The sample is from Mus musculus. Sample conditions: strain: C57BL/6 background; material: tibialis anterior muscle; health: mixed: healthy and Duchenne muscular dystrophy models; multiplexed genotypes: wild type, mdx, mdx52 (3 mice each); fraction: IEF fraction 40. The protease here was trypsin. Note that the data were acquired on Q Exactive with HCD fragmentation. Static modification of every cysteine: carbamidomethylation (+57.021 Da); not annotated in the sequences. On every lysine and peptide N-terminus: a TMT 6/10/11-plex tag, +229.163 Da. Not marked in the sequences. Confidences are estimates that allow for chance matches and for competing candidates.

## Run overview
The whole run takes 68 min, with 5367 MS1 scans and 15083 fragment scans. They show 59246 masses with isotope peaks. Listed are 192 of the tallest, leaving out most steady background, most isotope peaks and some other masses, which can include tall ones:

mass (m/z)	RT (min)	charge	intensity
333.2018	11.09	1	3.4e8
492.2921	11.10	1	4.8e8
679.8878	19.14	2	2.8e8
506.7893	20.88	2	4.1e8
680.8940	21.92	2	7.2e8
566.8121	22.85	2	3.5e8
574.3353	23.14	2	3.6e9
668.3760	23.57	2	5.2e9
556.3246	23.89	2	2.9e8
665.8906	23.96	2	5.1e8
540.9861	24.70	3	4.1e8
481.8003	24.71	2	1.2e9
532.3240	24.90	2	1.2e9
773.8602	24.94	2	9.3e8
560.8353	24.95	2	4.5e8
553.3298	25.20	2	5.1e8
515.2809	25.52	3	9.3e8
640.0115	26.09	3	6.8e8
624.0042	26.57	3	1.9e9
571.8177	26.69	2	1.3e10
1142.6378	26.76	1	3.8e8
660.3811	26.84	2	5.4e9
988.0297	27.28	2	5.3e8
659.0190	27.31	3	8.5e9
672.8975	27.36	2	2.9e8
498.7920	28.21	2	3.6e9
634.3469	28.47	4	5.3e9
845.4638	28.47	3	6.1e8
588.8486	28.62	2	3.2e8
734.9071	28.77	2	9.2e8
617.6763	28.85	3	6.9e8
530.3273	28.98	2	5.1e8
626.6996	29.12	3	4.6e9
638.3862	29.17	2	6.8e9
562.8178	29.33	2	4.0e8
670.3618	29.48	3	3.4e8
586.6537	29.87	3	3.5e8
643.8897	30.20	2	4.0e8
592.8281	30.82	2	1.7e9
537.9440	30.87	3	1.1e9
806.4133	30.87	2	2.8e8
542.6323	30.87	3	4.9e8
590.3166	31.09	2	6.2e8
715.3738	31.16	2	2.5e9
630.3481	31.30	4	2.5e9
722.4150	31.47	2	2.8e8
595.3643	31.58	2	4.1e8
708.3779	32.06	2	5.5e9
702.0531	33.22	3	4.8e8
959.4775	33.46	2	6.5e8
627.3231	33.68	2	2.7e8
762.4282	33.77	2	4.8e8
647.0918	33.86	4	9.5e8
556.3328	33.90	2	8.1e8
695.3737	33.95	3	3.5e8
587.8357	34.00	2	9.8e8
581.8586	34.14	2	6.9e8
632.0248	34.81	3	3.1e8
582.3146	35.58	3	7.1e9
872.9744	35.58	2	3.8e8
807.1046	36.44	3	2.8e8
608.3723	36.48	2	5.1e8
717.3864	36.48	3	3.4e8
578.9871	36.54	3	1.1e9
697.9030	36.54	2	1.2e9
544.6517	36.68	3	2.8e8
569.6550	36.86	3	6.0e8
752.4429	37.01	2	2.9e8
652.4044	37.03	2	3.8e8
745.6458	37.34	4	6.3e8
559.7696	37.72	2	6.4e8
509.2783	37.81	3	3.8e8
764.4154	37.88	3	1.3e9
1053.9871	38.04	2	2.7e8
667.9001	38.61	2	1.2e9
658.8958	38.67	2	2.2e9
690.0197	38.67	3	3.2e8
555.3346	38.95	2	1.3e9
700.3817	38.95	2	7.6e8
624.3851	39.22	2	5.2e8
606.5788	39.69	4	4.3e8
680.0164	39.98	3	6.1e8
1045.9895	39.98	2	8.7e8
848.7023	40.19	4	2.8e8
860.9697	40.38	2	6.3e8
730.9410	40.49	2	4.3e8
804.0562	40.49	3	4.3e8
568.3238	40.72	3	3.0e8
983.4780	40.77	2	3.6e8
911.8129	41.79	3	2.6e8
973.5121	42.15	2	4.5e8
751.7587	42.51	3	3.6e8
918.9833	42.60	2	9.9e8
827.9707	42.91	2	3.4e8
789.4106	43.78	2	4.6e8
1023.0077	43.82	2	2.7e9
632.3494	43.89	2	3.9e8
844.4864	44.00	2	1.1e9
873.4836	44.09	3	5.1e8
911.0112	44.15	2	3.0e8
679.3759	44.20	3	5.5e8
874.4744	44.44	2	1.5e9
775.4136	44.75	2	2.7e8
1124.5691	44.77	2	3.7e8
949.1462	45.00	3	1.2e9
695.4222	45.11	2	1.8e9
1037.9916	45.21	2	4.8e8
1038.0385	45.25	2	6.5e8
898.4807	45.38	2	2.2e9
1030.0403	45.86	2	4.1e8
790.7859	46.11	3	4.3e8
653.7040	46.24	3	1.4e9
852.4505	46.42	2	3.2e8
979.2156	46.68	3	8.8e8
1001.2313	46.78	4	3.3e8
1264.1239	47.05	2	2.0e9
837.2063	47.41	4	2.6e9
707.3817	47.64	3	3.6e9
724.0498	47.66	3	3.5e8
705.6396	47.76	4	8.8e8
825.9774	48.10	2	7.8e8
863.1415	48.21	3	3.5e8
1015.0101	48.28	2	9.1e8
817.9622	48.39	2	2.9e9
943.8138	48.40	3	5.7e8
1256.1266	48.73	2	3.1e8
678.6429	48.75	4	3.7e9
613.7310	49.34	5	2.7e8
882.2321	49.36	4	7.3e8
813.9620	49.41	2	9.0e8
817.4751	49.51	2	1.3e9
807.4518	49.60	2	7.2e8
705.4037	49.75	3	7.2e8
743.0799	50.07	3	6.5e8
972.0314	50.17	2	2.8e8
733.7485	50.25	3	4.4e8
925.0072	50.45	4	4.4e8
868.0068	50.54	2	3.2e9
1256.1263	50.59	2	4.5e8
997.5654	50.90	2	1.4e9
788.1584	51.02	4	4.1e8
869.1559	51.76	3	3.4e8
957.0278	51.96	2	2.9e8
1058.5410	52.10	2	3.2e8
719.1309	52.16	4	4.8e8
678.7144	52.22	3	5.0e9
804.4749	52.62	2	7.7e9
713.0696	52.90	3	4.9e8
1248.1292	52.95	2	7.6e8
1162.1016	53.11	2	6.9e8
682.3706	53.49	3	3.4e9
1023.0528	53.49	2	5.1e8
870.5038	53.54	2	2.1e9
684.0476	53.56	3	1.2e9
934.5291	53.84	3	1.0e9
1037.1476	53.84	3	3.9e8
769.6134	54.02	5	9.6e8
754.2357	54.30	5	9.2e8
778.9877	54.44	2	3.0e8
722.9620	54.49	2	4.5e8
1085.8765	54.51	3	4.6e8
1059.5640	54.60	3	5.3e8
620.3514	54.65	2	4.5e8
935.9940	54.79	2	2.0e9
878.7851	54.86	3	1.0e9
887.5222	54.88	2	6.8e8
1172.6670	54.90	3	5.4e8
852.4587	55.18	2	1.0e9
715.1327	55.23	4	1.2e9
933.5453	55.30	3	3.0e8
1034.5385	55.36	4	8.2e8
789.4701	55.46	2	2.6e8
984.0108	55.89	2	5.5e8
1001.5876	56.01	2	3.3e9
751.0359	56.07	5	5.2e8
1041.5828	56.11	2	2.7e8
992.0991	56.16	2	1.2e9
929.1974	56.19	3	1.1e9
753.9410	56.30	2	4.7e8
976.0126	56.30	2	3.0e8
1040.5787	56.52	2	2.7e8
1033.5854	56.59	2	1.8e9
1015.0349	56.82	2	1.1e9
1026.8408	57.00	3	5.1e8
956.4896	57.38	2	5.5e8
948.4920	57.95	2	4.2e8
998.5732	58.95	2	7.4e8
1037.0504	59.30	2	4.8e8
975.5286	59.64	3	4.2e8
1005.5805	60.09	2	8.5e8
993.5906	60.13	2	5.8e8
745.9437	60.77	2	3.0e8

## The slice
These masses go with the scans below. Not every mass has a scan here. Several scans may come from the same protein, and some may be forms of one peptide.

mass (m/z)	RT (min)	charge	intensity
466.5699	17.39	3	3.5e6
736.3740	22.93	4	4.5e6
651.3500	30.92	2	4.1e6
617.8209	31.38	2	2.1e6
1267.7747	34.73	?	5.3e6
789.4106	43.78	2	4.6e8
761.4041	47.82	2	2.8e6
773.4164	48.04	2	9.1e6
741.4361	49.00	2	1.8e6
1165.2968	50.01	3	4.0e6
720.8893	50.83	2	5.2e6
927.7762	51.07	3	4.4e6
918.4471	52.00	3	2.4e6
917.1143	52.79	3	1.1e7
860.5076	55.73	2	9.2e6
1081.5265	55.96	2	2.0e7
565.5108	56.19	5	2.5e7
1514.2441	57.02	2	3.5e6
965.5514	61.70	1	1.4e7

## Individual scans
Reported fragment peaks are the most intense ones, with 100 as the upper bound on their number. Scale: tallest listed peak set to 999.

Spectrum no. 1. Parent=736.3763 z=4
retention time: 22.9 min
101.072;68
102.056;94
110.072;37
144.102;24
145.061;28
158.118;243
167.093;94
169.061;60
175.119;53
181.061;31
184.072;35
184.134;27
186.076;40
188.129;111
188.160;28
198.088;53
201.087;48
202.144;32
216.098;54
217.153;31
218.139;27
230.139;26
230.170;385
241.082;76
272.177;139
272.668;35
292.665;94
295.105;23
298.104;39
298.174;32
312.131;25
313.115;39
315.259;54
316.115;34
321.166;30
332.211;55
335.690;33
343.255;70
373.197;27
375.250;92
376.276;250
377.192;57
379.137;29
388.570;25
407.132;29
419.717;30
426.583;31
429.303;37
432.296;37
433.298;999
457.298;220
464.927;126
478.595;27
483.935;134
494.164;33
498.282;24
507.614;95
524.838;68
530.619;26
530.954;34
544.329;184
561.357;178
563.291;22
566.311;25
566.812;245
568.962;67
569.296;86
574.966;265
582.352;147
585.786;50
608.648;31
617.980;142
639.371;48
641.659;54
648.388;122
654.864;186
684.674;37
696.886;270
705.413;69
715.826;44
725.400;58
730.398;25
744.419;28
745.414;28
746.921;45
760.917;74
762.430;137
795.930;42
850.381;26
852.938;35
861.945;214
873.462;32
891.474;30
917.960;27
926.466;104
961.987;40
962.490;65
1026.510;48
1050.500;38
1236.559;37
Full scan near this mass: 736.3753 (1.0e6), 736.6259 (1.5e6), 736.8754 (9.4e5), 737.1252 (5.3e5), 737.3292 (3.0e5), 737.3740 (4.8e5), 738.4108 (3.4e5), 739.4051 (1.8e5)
Peptide matches:
- LNPHKDNDGASDEAEEGGSQGK, probability 0.99
Source protein: Protein phosphatase 1B (Ppm1b, Q99NF7)
Peaks accounted for:
376.276: y1
433.298: y2
217.153: y2++
561.357: y3
648.388: y4
705.413: y5
762.430: y6
891.474: y7
343.255: b1
457.298: b2
524.838: b5++
582.352: b6++
388.570: b6+++
639.371: b7++
426.583: b7+++
696.886: b8++
464.927: b8+++
725.400: b9++
483.935: b9+++
760.917: b10++
507.614: b10+++
861.945: b12++
574.966: b12+++
926.466: b13++
617.980: b13+++
961.987: b14++
641.659: b14+++
1026.510: b15++
684.674: b15+++
544.329: y3-NH3
272.668: y3-NH3++
744.419: y6-H2O
873.462: y7-H2O
852.938: b12-H2O++
917.960: b13-NH3++
315.259: a1
429.303: a2
145.061: internal GS
198.088: internal SQ-H2O
201.087: internal EA
216.098: internal SQ
298.104: internal DEA-H2O
316.115: internal DEA
101.072: imm. Q
102.056: imm. E
110.072: imm. H
230.170: intact tag
962.490: b14++ 13C

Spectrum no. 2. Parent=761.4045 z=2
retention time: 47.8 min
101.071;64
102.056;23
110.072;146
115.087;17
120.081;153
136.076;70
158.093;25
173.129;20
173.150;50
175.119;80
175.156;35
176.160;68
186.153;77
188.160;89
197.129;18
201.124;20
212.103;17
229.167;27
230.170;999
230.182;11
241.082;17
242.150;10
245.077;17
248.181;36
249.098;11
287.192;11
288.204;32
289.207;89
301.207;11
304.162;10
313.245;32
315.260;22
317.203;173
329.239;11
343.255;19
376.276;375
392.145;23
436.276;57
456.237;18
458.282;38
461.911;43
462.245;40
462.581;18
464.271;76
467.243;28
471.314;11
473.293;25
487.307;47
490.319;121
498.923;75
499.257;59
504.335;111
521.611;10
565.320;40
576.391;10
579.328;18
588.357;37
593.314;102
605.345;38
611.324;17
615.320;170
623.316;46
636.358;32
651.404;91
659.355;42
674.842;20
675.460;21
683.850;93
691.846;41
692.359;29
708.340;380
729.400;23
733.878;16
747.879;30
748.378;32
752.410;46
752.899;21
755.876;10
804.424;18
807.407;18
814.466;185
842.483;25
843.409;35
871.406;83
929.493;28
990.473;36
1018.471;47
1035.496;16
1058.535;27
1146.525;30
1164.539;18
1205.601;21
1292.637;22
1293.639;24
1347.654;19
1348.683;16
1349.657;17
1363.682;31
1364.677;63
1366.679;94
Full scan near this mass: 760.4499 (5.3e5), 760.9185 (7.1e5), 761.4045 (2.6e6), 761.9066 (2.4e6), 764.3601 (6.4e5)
Peptide matches:
- SFEN(+0.98)YFQK, probability 0.99
Source protein: Isoform 3 of Titin (Ttn, A2ASS6-3)
Peaks accounted for:
376.276: y1
504.335: y2
651.404: y3
814.466: y4
929.493: y5
1058.535: y6
1205.601: y7
317.203: b1
464.271: b2
593.314: b3
708.340: b4
871.406: b5
1018.471: b6
1146.525: b7
487.307: y2-NH3
289.207: a1
436.276: a2
565.320: a3
843.409: a5
990.473: a6
392.145: internal FEN(+0.98)
101.071: imm. Q
102.056: imm. E
120.081: imm. F
136.076: imm. Y
230.170: intact tag

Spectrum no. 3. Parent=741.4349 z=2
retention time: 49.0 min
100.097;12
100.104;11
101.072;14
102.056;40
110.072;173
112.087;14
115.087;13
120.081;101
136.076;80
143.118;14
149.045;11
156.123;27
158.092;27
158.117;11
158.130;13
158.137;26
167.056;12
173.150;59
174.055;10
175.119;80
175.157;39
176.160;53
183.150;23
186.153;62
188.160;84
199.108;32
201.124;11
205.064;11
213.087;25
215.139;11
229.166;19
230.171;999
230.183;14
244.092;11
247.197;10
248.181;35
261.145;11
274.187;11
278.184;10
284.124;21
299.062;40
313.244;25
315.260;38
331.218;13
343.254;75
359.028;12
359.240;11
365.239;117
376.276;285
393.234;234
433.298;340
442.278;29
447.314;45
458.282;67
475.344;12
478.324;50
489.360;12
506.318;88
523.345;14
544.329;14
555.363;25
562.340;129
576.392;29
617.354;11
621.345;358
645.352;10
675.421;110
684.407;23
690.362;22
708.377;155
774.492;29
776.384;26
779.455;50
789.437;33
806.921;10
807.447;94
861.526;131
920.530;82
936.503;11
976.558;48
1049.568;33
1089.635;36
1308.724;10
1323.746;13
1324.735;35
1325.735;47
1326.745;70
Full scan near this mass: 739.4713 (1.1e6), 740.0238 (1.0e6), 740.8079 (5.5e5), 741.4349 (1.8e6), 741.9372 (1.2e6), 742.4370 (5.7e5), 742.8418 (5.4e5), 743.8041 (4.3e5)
Peptide matches:
- YLDSVIEGK, probability 0.99
Source protein: Family with sequence similarity 135, member A (Fam135a, A0A087WRT5)
Peaks accounted for:
376.276: y1
433.298: y2
562.340: y3
675.421: y4
774.492: y5
861.526: y6
976.558: y7
1089.635: y8
393.234: b1
506.318: b2
621.345: b3
708.377: b4
807.447: b5
920.530: b6
1049.568: b7
544.329: y3-H2O
690.362: b4-H2O
789.437: b5-H2O
365.239: a1
478.324: a2
779.455: a5
102.056: imm. E
136.076: imm. Y
230.171: intact tag

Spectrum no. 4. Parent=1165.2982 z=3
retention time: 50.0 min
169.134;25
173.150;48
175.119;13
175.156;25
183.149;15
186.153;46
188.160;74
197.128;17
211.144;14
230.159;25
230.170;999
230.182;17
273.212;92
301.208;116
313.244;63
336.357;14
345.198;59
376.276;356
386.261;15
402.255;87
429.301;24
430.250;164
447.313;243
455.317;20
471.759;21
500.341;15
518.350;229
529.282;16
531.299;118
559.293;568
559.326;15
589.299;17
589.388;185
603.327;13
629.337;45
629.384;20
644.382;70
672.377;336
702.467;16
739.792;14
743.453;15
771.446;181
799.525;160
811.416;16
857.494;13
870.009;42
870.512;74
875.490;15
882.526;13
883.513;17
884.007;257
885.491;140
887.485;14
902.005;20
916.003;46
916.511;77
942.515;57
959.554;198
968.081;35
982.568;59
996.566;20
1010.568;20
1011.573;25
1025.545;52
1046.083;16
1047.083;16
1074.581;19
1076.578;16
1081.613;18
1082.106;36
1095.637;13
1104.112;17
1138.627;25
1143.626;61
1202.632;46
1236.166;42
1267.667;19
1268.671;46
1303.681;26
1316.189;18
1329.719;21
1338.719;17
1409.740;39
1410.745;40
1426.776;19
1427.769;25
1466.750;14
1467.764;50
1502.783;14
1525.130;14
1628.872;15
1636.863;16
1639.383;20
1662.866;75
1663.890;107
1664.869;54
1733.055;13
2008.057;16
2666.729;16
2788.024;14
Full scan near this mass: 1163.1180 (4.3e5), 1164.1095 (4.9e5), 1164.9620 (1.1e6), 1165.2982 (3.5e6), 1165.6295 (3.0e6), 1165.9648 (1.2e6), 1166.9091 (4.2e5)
Peptide matches:
- AEEIVNGM(+15.99)IEAAKPVYTQDCPLAAAK at M+1, probability 0.99
Source protein: Alanine--tRNA ligase, cytoplasmic (Aars1, Q8BGQ7)
Peaks accounted for:
376.276: y1
447.313: y2
518.350: y3
589.388: y4
702.467: y5
799.525: y6
959.554: y7
1074.581: y8
1303.681: y10
1466.750: y11
1662.866: y13
1010.568: y14++
1046.083: y15++
1081.613: y16++
301.208: b1
430.250: b2
559.293: b3
672.377: b4
771.446: b5
885.491: b6
942.515: b7
1202.632: b9
916.003: b13++
1267.667: b19++
429.301: y2-H2O
500.341: y3-H2O
529.282: y8-NH3++
1025.545: b8-CH4SO
1138.627: b9-CH4SO
1338.719: b11-CH4SO
1409.740: b12-CH4SO
273.212: a1
402.255: a2
531.299: a3
644.382: a4
743.453: a5
857.494: a6
1143.626: prec-CH4SO+++
169.134: internal PV-CO
183.149: internal PL-CO
197.128: internal PV
211.144: internal PL
455.317: internal KP
589.299: internal PVYTQ
629.384: internal EAAK
230.170: intact tag
916.511: b13++ 13C
1082.106: y16++ 13C
1410.745: b12-CH4SO 13C
1467.764: y11 13C

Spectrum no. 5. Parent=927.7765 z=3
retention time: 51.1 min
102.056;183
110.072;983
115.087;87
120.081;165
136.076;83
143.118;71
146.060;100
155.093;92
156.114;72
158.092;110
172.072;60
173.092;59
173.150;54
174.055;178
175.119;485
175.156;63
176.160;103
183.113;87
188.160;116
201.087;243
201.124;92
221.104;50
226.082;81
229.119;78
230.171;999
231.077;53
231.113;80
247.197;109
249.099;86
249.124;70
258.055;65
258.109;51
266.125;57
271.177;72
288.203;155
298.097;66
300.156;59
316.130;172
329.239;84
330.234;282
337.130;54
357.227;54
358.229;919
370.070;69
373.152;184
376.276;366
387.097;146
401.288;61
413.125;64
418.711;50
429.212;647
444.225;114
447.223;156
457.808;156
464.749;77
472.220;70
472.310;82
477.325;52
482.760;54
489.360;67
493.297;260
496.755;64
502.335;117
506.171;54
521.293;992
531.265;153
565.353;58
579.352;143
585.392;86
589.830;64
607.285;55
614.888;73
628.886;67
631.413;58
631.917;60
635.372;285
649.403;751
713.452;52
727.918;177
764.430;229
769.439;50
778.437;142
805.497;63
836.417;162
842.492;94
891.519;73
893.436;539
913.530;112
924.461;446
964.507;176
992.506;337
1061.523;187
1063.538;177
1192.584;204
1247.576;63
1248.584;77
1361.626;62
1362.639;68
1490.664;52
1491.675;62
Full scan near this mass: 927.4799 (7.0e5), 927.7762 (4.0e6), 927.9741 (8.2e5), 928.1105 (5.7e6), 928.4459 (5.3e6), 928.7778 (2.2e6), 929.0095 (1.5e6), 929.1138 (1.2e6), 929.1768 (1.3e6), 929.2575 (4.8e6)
Peptide matches:
- QYPW(+31.99)GVAEVENGEHCDFTILR, probability 0.90
Source protein: Septin-7 (Septin7, O55131)
Peaks accounted for:
175.119: y1
288.203: y2
401.288: y3
502.335: y4
649.403: y5
764.430: y6
924.461: y7
1061.523: y8
531.265: y8++
1247.576: y10
1361.626: y11
1490.664: y12
358.229: b1
521.293: b2
836.417: b4
893.436: b5
992.506: b6
1063.538: b7
1192.584: b8
158.092: y1-NH3
271.177: y2-NH3
330.234: a1
493.297: a2
964.507: a6
172.072: internal NG
173.092: internal AE-CO
201.087: internal AE
201.124: internal EV-CO
229.119: internal EV
231.113: internal FT-H2O
249.124: internal FT
298.097: internal HC
300.156: internal VAE
316.130: internal PW(+31.99)
373.152: internal PW(+31.99)G
413.125: internal HCD
472.220: internal PW(+31.99)GV
102.056: imm. E
110.072: imm. H
120.081: imm. F
136.076: imm. Y
230.171: intact tag
1248.584: y10 13C
1362.639: y11 13C
1491.675: y12 13C

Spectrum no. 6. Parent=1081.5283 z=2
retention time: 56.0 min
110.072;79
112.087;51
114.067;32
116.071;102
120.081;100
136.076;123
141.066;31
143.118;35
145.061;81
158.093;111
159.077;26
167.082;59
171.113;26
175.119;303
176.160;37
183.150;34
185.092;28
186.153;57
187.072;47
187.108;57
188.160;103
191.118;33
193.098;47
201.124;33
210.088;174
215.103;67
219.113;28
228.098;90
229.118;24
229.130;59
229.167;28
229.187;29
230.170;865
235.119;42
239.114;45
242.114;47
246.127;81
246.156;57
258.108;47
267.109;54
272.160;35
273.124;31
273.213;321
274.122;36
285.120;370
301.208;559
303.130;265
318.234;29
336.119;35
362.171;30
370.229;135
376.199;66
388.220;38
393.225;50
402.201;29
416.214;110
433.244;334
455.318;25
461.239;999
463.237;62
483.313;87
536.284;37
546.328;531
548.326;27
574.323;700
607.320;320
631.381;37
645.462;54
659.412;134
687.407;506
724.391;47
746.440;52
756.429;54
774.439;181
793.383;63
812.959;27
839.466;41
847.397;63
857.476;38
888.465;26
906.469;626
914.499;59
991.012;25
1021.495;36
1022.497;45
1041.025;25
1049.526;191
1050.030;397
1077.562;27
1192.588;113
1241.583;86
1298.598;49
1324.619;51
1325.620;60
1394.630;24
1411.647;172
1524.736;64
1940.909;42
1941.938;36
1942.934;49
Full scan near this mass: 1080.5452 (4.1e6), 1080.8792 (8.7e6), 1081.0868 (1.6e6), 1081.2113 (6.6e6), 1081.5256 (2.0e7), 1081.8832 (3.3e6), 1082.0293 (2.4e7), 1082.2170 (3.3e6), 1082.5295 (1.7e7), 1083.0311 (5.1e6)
Peptide matches:
- ACLISM(+15.99)GYDLGEAE(+14.02)FAR, probability 0.90
Source protein: Alpha-actinin-2 (Actn2, Q9JI91)
Peaks accounted for:
175.119: y1
246.156: y2
393.225: y3
536.284: y4
607.320: y5
793.383: y7
906.469: y8
1021.495: y9
1241.583: y11
301.208: b1
461.239: b2
574.323: b3
687.407: b4
774.439: b5
158.093: y1-NH3
229.130: y2-NH3
376.199: y3-NH3
888.465: y8-H2O
1324.619: y12-CH4SO
1411.647: y13-CH4SO
1524.736: y14-CH4SO
756.429: b5-H2O
857.476: b6-CH4SO
914.499: b7-CH4SO
1077.562: b8-CH4SO
1192.588: b9-CH4SO
273.213: a1
433.244: a2
546.328: a3
659.412: a4
746.440: a5
1049.526: prec-CH4SO++
143.118: internal LG-CO
159.077: internal GE-CO
171.113: internal LG
187.072: internal GE
187.108: internal AE(+14.02)-CO
191.118: internal FA-CO
201.124: internal IS
215.103: internal AE(+14.02)
219.113: internal FA
229.118: internal DL
246.127: internal CL-CO
258.108: internal GEA
274.122: internal CL
336.119: internal GYD
362.171: internal AE(+14.02)F
112.087: imm. R-NH3
120.081: imm. F
136.076: imm. Y
230.170: intact tag
1022.497: y9 13C
1050.030: prec-CH4SO++ 13C
1325.620: y12-CH4SO 13C

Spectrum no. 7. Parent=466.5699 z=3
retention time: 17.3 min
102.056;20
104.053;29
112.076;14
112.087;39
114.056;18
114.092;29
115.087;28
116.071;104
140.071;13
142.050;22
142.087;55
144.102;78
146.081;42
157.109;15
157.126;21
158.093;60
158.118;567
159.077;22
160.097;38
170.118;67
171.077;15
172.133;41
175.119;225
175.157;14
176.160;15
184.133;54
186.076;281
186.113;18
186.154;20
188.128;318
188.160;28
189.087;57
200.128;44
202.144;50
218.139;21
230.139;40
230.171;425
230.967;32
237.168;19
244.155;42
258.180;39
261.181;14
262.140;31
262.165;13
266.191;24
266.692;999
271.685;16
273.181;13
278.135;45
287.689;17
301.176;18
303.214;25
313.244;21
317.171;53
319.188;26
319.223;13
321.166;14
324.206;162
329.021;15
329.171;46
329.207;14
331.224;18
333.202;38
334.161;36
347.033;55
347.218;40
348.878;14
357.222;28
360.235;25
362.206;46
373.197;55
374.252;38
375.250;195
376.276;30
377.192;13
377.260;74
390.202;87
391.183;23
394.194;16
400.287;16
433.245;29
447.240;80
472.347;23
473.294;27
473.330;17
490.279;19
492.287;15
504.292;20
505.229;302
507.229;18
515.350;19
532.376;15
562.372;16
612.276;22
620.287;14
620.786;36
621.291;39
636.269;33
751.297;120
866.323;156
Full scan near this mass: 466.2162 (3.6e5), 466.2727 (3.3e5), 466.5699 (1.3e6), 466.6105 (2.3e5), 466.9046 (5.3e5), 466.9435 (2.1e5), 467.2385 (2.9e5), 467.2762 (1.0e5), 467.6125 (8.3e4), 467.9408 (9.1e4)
Peptide matches:
- CDMDDKR, probability 0.98
Source protein: Ras-related protein Rab-10 (Rab10, P61027)
Peaks accounted for:
175.119: y1
532.376: y2
266.692: y2++
324.206: y3++
447.240: y5++
390.202: b1
505.229: b2
636.269: b3
751.297: b4
866.323: b5
157.109: y1-H2O
158.093: y1-NH3
515.350: y2-NH3
258.180: y2-NH3++
362.206: a1
104.053: imm. M
112.087: imm. R-NH3
230.171: intact tag

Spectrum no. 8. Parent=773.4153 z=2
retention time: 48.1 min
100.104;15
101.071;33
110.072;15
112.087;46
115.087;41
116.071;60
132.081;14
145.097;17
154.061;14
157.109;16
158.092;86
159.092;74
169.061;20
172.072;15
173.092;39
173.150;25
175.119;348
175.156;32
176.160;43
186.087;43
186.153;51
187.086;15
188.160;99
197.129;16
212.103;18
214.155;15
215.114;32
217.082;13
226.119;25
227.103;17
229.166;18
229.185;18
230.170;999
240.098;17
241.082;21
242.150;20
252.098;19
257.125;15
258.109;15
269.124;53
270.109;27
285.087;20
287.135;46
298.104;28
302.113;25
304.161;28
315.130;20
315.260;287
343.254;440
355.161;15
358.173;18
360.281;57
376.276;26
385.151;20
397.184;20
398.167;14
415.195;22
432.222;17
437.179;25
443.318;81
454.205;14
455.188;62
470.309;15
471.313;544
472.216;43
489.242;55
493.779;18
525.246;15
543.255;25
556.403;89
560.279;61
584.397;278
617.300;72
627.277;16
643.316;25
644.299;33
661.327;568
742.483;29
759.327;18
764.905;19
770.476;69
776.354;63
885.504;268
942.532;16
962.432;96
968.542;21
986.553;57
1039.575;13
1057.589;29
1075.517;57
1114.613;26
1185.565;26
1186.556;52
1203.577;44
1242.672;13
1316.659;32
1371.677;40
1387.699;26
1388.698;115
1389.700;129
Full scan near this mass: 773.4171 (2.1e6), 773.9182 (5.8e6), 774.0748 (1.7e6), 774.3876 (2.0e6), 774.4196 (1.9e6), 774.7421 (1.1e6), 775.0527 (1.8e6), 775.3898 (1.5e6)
Peptide matches:
- LQIWDTAGQER, probability 0.60
- LQLWDTAGQER, probability 0.30
Source protein: Ras-related protein Rab-10 (Rab10, P61027) (or a close relative)
Peaks accounted for, taking the likeliest candidate:
175.119: y1
304.161: y2
432.222: y3
489.242: y4
560.279: y5
661.327: y6
776.354: y7
962.432: y8
1075.517: y9
1203.577: y10
343.254: b1
471.313: b2
584.397: b3
770.476: b4
885.504: b5
986.553: b6
1057.589: b7
1114.613: b8
1242.672: b9
157.109: y1-H2O
158.092: y1-NH3
287.135: y2-NH3
415.195: y3-NH3
472.216: y4-NH3
543.255: y5-NH3
643.316: y6-H2O
644.299: y6-NH3
759.327: y7-NH3
1185.565: y10-H2O
1186.556: y10-NH3
968.542: b6-H2O
1039.575: b7-H2O
315.260: a1
443.318: a2
556.403: a3
742.483: a4
764.905: prec-NH3++
145.097: internal TA-CO
173.092: internal TA
186.087: internal GQ
214.155: internal QI-CO
217.082: internal DT
240.098: internal QE-H2O
242.150: internal QI
257.125: internal AGQ
258.109: internal QE
302.113: internal WD
315.130: internal GQE
358.173: internal TAGQ
101.071: imm. Q
112.087: imm. R-NH3
159.092: imm. W
230.170: intact tag

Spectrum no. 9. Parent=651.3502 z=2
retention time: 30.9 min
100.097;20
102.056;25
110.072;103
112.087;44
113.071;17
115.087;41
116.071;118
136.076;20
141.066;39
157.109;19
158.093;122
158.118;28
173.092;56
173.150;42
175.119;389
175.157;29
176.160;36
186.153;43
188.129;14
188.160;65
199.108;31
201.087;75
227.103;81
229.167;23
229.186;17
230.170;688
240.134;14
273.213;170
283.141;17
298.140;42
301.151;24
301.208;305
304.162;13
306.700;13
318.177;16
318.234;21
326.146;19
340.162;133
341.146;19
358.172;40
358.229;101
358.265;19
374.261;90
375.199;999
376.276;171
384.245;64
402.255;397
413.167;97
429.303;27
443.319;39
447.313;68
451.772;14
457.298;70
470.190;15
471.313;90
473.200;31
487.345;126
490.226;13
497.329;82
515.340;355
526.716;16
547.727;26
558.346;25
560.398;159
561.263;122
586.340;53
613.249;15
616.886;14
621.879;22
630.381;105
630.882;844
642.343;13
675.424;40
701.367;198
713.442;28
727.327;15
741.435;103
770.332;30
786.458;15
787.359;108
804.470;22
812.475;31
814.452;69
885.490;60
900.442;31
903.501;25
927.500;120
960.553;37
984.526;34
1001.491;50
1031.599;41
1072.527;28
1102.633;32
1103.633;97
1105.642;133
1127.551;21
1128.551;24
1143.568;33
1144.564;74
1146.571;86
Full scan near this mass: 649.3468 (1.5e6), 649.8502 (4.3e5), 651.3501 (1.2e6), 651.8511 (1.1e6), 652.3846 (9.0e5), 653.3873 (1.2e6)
Peptide matches:
- ATLPEADGE(+14.02)R, probability 0.90
Source protein: Alpha-actinin-2 (Actn2, Q9JI91)
Peaks accounted for:
175.119: y1
318.177: y2
375.199: y3
490.226: y4
561.263: y5
787.359: y7
900.442: y8
1001.491: y9
301.208: b1
402.255: b2
515.340: b3
741.435: b5
812.475: b6
927.500: b7
984.526: b8
157.109: y1-H2O
158.093: y1-NH3
301.151: y2-NH3
358.172: y3-NH3
473.200: y4-NH3
770.332: y7-NH3
384.245: b2-H2O
497.329: b3-H2O
273.213: a1
374.261: a2
487.345: a3
713.442: a5
642.343: prec-H2O++
173.092: internal EA-CO
199.108: internal PE-CO
201.087: internal EA
227.103: internal PE
298.140: internal PEA
413.167: internal PEAD
470.190: internal PEADG
613.249: internal PEADGE(+14.02)
102.056: imm. E
112.087: imm. R-NH3
230.170: intact tag

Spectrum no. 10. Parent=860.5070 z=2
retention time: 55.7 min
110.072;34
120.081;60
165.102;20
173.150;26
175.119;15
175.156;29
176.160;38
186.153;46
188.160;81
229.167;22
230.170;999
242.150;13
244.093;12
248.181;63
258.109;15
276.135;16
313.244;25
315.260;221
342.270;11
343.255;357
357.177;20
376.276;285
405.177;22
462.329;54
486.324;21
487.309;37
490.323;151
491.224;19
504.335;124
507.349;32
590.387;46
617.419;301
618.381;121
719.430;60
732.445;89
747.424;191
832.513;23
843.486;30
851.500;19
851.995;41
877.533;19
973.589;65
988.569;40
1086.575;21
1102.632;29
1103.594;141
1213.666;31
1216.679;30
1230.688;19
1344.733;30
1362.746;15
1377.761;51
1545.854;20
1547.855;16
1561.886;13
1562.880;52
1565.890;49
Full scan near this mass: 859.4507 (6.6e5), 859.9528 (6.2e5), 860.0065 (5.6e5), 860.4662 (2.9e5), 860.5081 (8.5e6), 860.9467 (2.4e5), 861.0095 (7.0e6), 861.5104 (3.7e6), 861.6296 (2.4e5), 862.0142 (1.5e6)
Peptide matches:
- LFQELQDLQK, probability 0.99
Source protein: Rho guanine nucleotide exchange factor 10-like protein (Arhgef10l, A2AWP8)
Peaks accounted for:
376.276: y1
504.335: y2
617.419: y3
732.445: y4
973.589: y6
1102.632: y7
1230.688: y8
1377.761: y9
343.255: b1
490.323: b2
618.381: b3
747.424: b4
988.569: b6
1103.594: b7
1216.679: b8
1344.733: b9
486.324: y2-H2O
487.309: y2-NH3
1213.666: y8-NH3
843.486: b5-NH3
1086.575: b7-NH3
315.260: a1
462.329: a2
590.387: a3
719.430: a4
851.500: prec-H2O++
851.995: prec-NH3++
242.150: internal LQ
244.093: internal QD
258.109: internal QE
276.135: internal FQ
357.177: internal LQD
405.177: internal FQE
120.081: imm. F
230.170: intact tag

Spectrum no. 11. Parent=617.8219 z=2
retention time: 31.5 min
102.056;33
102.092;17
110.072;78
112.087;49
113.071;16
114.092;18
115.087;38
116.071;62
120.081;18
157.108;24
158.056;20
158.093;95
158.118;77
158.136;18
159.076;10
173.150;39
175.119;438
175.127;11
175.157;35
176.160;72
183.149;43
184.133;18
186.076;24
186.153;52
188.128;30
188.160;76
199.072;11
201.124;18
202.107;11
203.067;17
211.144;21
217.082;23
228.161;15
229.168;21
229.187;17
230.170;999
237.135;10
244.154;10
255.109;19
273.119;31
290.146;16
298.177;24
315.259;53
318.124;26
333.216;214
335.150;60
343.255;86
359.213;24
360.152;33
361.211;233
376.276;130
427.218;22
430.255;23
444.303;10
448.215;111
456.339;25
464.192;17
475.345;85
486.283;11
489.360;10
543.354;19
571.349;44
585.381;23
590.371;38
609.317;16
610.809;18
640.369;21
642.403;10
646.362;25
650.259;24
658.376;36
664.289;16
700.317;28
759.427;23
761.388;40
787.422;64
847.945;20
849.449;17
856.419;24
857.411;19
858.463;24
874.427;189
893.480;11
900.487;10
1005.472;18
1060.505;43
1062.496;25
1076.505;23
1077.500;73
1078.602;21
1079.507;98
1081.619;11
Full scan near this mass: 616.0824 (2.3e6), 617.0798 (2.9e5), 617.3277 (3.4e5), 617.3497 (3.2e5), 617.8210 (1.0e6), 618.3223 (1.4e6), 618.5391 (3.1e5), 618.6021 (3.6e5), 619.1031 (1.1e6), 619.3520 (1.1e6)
Peptide matches:
- MPLSEASDR, probability 0.99
Source protein: Ribosome-releasing factor 2, mitochondrial (Gfm2, Q8R2Q4)
Peaks accounted for:
175.119: y1
290.146: y2
448.215: y4
664.289: y6
874.427: y8
361.211: b1
571.349: b3
658.376: b4
787.422: b5
858.463: b6
157.108: y1-H2O
158.093: y1-NH3
273.119: y2-NH3
360.152: y3-NH3
856.419: y8-H2O
640.369: b4-H2O
333.216: a1
543.354: a3
759.427: a5
298.177: internal PLS
427.218: internal PLSE
102.056: imm. E
112.087: imm. R-NH3
230.170: intact tag

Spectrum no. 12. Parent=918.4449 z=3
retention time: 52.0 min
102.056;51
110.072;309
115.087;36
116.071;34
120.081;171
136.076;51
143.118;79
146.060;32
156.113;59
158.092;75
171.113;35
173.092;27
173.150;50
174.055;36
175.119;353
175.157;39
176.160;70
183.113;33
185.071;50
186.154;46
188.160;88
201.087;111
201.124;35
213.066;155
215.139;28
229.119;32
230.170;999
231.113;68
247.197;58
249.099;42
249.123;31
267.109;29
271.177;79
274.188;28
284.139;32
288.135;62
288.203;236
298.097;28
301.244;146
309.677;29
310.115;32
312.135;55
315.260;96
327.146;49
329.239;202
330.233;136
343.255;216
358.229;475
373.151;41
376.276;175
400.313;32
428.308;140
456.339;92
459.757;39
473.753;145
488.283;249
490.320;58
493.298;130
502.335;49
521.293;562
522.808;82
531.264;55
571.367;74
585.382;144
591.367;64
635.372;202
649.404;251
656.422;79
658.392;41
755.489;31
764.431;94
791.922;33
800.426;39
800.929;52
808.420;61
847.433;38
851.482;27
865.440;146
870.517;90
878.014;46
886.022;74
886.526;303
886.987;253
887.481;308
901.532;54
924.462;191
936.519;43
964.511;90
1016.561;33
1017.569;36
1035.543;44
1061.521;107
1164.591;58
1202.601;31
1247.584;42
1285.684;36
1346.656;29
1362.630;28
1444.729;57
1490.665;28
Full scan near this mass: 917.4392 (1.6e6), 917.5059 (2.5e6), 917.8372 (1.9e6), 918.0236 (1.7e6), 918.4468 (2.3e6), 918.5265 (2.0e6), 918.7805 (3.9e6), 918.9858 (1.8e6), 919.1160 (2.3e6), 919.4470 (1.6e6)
Against scan 5, this peptide measures about 27.99 Da lighter. The peaks in common include that scan's y4, y5, y6, y7, y8, y8++, y10 and y12. Moved by the same mass: that scan's b4 to 808.420, b5 to 865.440, b6 to 964.511, b7 to 1035.543, b8 to 1164.591.
Peptide matches:
- QYPW(+3.99)GVAEVENGEHCDFTILR, probability 0.90
Source protein: Septin-7 (Septin7, O55131)
Peaks accounted for:
175.119: y1
288.203: y2
502.335: y4
649.404: y5
764.431: y6
924.462: y7
1061.521: y8
531.264: y8++
1247.584: y10
1490.665: y12
358.229: b1
521.293: b2
808.420: b4
865.440: b5
964.511: b6
1035.543: b7
1164.591: b8
158.092: y1-NH3
271.177: y2-NH3
847.433: b5-H2O
330.233: a1
493.298: a2
936.519: a6
102.056: imm. E
110.072: imm. H
120.081: imm. F
136.076: imm. Y
230.170: intact tag

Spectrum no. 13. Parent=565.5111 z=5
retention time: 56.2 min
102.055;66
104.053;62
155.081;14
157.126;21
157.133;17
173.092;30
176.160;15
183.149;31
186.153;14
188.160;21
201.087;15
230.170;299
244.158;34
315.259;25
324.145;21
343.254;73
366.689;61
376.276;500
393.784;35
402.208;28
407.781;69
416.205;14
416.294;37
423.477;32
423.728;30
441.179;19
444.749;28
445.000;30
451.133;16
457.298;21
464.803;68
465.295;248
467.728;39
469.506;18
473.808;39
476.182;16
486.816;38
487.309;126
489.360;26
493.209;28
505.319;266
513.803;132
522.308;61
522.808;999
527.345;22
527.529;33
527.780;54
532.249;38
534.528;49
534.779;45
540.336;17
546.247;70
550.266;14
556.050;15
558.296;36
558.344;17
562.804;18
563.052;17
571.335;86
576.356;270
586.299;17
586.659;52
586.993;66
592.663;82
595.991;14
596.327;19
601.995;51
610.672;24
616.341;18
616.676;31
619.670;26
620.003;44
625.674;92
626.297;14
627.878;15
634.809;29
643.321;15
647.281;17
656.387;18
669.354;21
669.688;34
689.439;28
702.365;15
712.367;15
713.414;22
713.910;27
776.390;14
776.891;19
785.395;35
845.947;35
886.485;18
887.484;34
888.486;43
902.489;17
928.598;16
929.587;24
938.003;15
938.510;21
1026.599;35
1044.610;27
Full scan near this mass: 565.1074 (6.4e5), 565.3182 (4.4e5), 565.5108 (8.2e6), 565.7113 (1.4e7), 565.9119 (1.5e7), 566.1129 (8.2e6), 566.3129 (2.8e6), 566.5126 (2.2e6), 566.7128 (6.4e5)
Peptide matches: no reliable match

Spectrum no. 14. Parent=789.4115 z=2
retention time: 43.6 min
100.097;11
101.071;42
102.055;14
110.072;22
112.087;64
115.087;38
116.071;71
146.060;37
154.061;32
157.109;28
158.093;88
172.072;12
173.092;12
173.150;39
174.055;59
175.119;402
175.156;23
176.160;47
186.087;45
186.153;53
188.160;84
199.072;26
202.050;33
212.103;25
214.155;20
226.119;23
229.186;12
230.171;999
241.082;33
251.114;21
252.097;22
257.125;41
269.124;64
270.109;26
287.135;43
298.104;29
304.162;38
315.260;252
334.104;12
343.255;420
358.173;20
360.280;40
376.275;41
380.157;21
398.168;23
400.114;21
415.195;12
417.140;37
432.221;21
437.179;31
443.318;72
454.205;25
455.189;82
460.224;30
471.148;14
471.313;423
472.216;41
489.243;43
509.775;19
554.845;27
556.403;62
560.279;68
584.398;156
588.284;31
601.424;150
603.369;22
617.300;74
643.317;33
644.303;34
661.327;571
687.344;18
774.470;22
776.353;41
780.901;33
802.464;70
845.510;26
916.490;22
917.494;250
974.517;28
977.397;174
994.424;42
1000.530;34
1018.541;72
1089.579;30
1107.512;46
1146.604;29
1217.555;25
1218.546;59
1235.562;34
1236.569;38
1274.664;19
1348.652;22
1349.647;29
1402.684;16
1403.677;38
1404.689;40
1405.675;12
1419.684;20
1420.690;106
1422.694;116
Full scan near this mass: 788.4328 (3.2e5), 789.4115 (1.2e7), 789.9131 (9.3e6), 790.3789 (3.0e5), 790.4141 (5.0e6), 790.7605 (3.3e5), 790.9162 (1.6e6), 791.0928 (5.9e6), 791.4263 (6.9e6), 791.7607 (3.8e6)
Peptide matches:
- LQIW(+31.99)DTAGQER, probability 0.80
Source protein: Ras-related protein Rab-10 (Rab10, P61027) (or a close relative), if the peptide is right
Peaks accounted for:
175.119: y1
304.162: y2
432.221: y3
489.243: y4
560.279: y5
661.327: y6
776.353: y7
994.424: y8
1107.512: y9
1235.562: y10
343.255: b1
471.313: b2
584.398: b3
802.464: b4
917.494: b5
1018.541: b6
1089.579: b7
1146.604: b8
1274.664: b9
157.109: y1-H2O
158.093: y1-NH3
287.135: y2-NH3
415.195: y3-NH3
472.216: y4-NH3
643.317: y6-H2O
644.303: y6-NH3
977.397: y8-NH3
1217.555: y10-H2O
1218.546: y10-NH3
1000.530: b6-H2O
315.260: a1
443.318: a2
556.403: a3
774.470: a4
780.901: prec-NH3++
173.092: internal TA
186.087: internal GQ
257.125: internal AGQ
334.104: internal W(+31.99)D
358.173: internal TAGQ
101.071: imm. Q
102.055: imm. E
112.087: imm. R-NH3
230.171: intact tag
1236.569: y10 13C

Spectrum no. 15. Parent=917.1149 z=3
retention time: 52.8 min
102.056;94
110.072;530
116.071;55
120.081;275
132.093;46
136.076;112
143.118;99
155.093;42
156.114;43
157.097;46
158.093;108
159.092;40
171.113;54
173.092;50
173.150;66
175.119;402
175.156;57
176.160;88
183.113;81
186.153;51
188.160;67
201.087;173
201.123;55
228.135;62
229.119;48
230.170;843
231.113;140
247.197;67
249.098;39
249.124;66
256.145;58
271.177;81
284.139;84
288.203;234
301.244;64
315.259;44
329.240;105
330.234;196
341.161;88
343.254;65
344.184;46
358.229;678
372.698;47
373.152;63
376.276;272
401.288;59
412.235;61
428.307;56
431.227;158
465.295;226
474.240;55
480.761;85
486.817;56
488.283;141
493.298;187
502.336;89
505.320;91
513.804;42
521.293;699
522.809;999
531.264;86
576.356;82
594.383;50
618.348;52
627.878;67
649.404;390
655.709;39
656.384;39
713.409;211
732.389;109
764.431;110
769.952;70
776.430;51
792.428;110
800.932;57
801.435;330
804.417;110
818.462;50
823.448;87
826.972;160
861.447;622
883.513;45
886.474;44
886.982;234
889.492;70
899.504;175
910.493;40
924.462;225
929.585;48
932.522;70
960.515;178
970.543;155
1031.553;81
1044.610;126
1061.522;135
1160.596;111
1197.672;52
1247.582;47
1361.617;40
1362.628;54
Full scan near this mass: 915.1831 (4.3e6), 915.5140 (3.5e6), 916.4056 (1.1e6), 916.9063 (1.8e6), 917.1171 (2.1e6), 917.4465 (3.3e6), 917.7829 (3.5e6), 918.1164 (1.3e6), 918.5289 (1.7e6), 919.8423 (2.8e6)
Compared with scan 12, the neutral mass is about 3.99 Da lighter. Shared peaks include scan 12's y2, y4, y5, y6, y7, y8, y8++ and y10. Moved by the same mass: that scan's b5 to 861.447, b6 to 960.515, b7 to 1031.553, b8 to 1160.596.
Peptide matches:
- QYPWGVAEVENGEHCDFTILR, probability 0.99
Source protein: Septin-7 (Septin7, O55131)
Peaks accounted for:
175.119: y1
288.203: y2
401.288: y3
502.336: y4
649.404: y5
764.431: y6
924.462: y7
1061.522: y8
531.264: y8++
1247.582: y10
1361.617: y11
358.229: b1
521.293: b2
618.348: b3
861.447: b5
960.515: b6
1031.553: b7
1160.596: b8
158.093: y1-NH3
271.177: y2-NH3
330.234: a1
493.298: a2
932.522: a6
143.118: internal VA-CO
157.097: internal GV
171.113: internal VA
173.092: internal AE-CO
201.087: internal AE
201.123: internal EV-CO
228.135: internal GVA
229.119: internal EV
231.113: internal FT-H2O
249.124: internal FT
256.145: internal PW-CO
284.139: internal PW
341.161: internal PWG
102.056: imm. E
110.072: imm. H
120.081: imm. F
136.076: imm. Y
159.092: imm. W
230.170: intact tag
1362.628: y11 13C

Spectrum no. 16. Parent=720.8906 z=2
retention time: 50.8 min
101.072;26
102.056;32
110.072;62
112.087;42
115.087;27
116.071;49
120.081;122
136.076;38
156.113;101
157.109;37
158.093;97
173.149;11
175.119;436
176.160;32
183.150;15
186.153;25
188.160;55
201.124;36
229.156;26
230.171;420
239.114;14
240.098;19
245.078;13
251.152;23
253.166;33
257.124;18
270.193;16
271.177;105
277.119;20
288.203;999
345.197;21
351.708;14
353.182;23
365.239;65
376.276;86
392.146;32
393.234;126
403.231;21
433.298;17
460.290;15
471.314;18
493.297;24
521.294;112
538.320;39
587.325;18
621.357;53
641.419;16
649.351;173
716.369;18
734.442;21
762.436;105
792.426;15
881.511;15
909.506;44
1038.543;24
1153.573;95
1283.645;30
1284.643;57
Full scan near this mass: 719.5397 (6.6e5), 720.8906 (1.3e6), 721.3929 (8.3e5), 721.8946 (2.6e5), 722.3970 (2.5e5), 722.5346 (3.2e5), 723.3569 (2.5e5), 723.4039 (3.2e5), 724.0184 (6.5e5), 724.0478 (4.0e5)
Peptide matches:
- YQQLFEDIR, probability 0.99
Source protein: DNA replication licensing factor MCM4 (Mcm4, P49717)
Peaks accounted for:
175.119: y1
288.203: y2
403.231: y3
792.426: y6
393.234: b1
521.294: b2
649.351: b3
762.436: b4
909.506: b5
1038.543: b6
1153.573: b7
157.109: y1-H2O
158.093: y1-NH3
270.193: y2-H2O
271.177: y2-NH3
365.239: a1
493.297: a2
621.357: a3
734.442: a4
881.511: a5
245.078: internal ED
257.124: internal QQ
277.119: internal FE
392.146: internal FED
101.072: imm. Q
102.056: imm. E
112.087: imm. R-NH3
120.081: imm. F
136.076: imm. Y
230.171: intact tag

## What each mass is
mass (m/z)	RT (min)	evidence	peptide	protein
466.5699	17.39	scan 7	CDMDDKR	Rab10
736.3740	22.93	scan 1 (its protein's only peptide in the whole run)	LNPHKDNDGASDEAEEGGSQGK	Ppm1b (rests on one peptide)
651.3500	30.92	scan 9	ATLPEADGE(+14.02)R	Actn2
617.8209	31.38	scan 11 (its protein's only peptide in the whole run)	MPLSEASDR	Gfm2 (rests on one peptide)
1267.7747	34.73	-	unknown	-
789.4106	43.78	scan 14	LQIW(+31.99)DTAGQER (uncertain)	Rab10 (or a close relative), if the peptide is right
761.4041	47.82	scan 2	SFEN(+0.98)YFQK	Ttn
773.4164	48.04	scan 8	LQIWDTAGQER (I or L uncertain)	Rab10 (or a close relative)
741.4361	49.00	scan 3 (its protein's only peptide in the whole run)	YLDSVIEGK	Fam135a (rests on one peptide)
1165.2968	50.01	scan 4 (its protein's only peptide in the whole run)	AEEIVNGM(+15.99)IEAAKPVYTQDCPLAAAK at M+1	Aars1 (rests on one peptide)
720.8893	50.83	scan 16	YQQLFEDIR	Mcm4
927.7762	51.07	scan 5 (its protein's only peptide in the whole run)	QYPW(+31.99)GVAEVENGEHCDFTILR	Septin7 (rests on one peptide)
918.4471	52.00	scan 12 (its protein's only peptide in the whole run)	QYPW(+3.99)GVAEVENGEHCDFTILR	Septin7 (rests on one peptide)
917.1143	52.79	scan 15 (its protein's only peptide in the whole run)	QYPWGVAEVENGEHCDFTILR	Septin7 (rests on one peptide)
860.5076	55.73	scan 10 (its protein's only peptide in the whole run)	LFQELQDLQK	Arhgef10l (rests on one peptide)
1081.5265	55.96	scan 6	ACLISM(+15.99)GYDLGEAE(+14.02)FAR	Actn2
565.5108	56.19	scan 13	unknown	-
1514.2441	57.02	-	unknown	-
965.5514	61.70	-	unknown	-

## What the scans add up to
- Scans 6 and 9: 2 peptides of Alpha-actinin-2 (Actn2, Q9JI91). These scans cover residues 563-572 and 780-796 of its 894 residues.
- Scans 7 and 8: 2 peptides of Ras-related protein Rab-10 (Rab10, P61027). These scans cover residues 60-70 and 124-130 of its 200 residues. 1 of the peptides could also come from a close relative. Scan 14 may belong here too.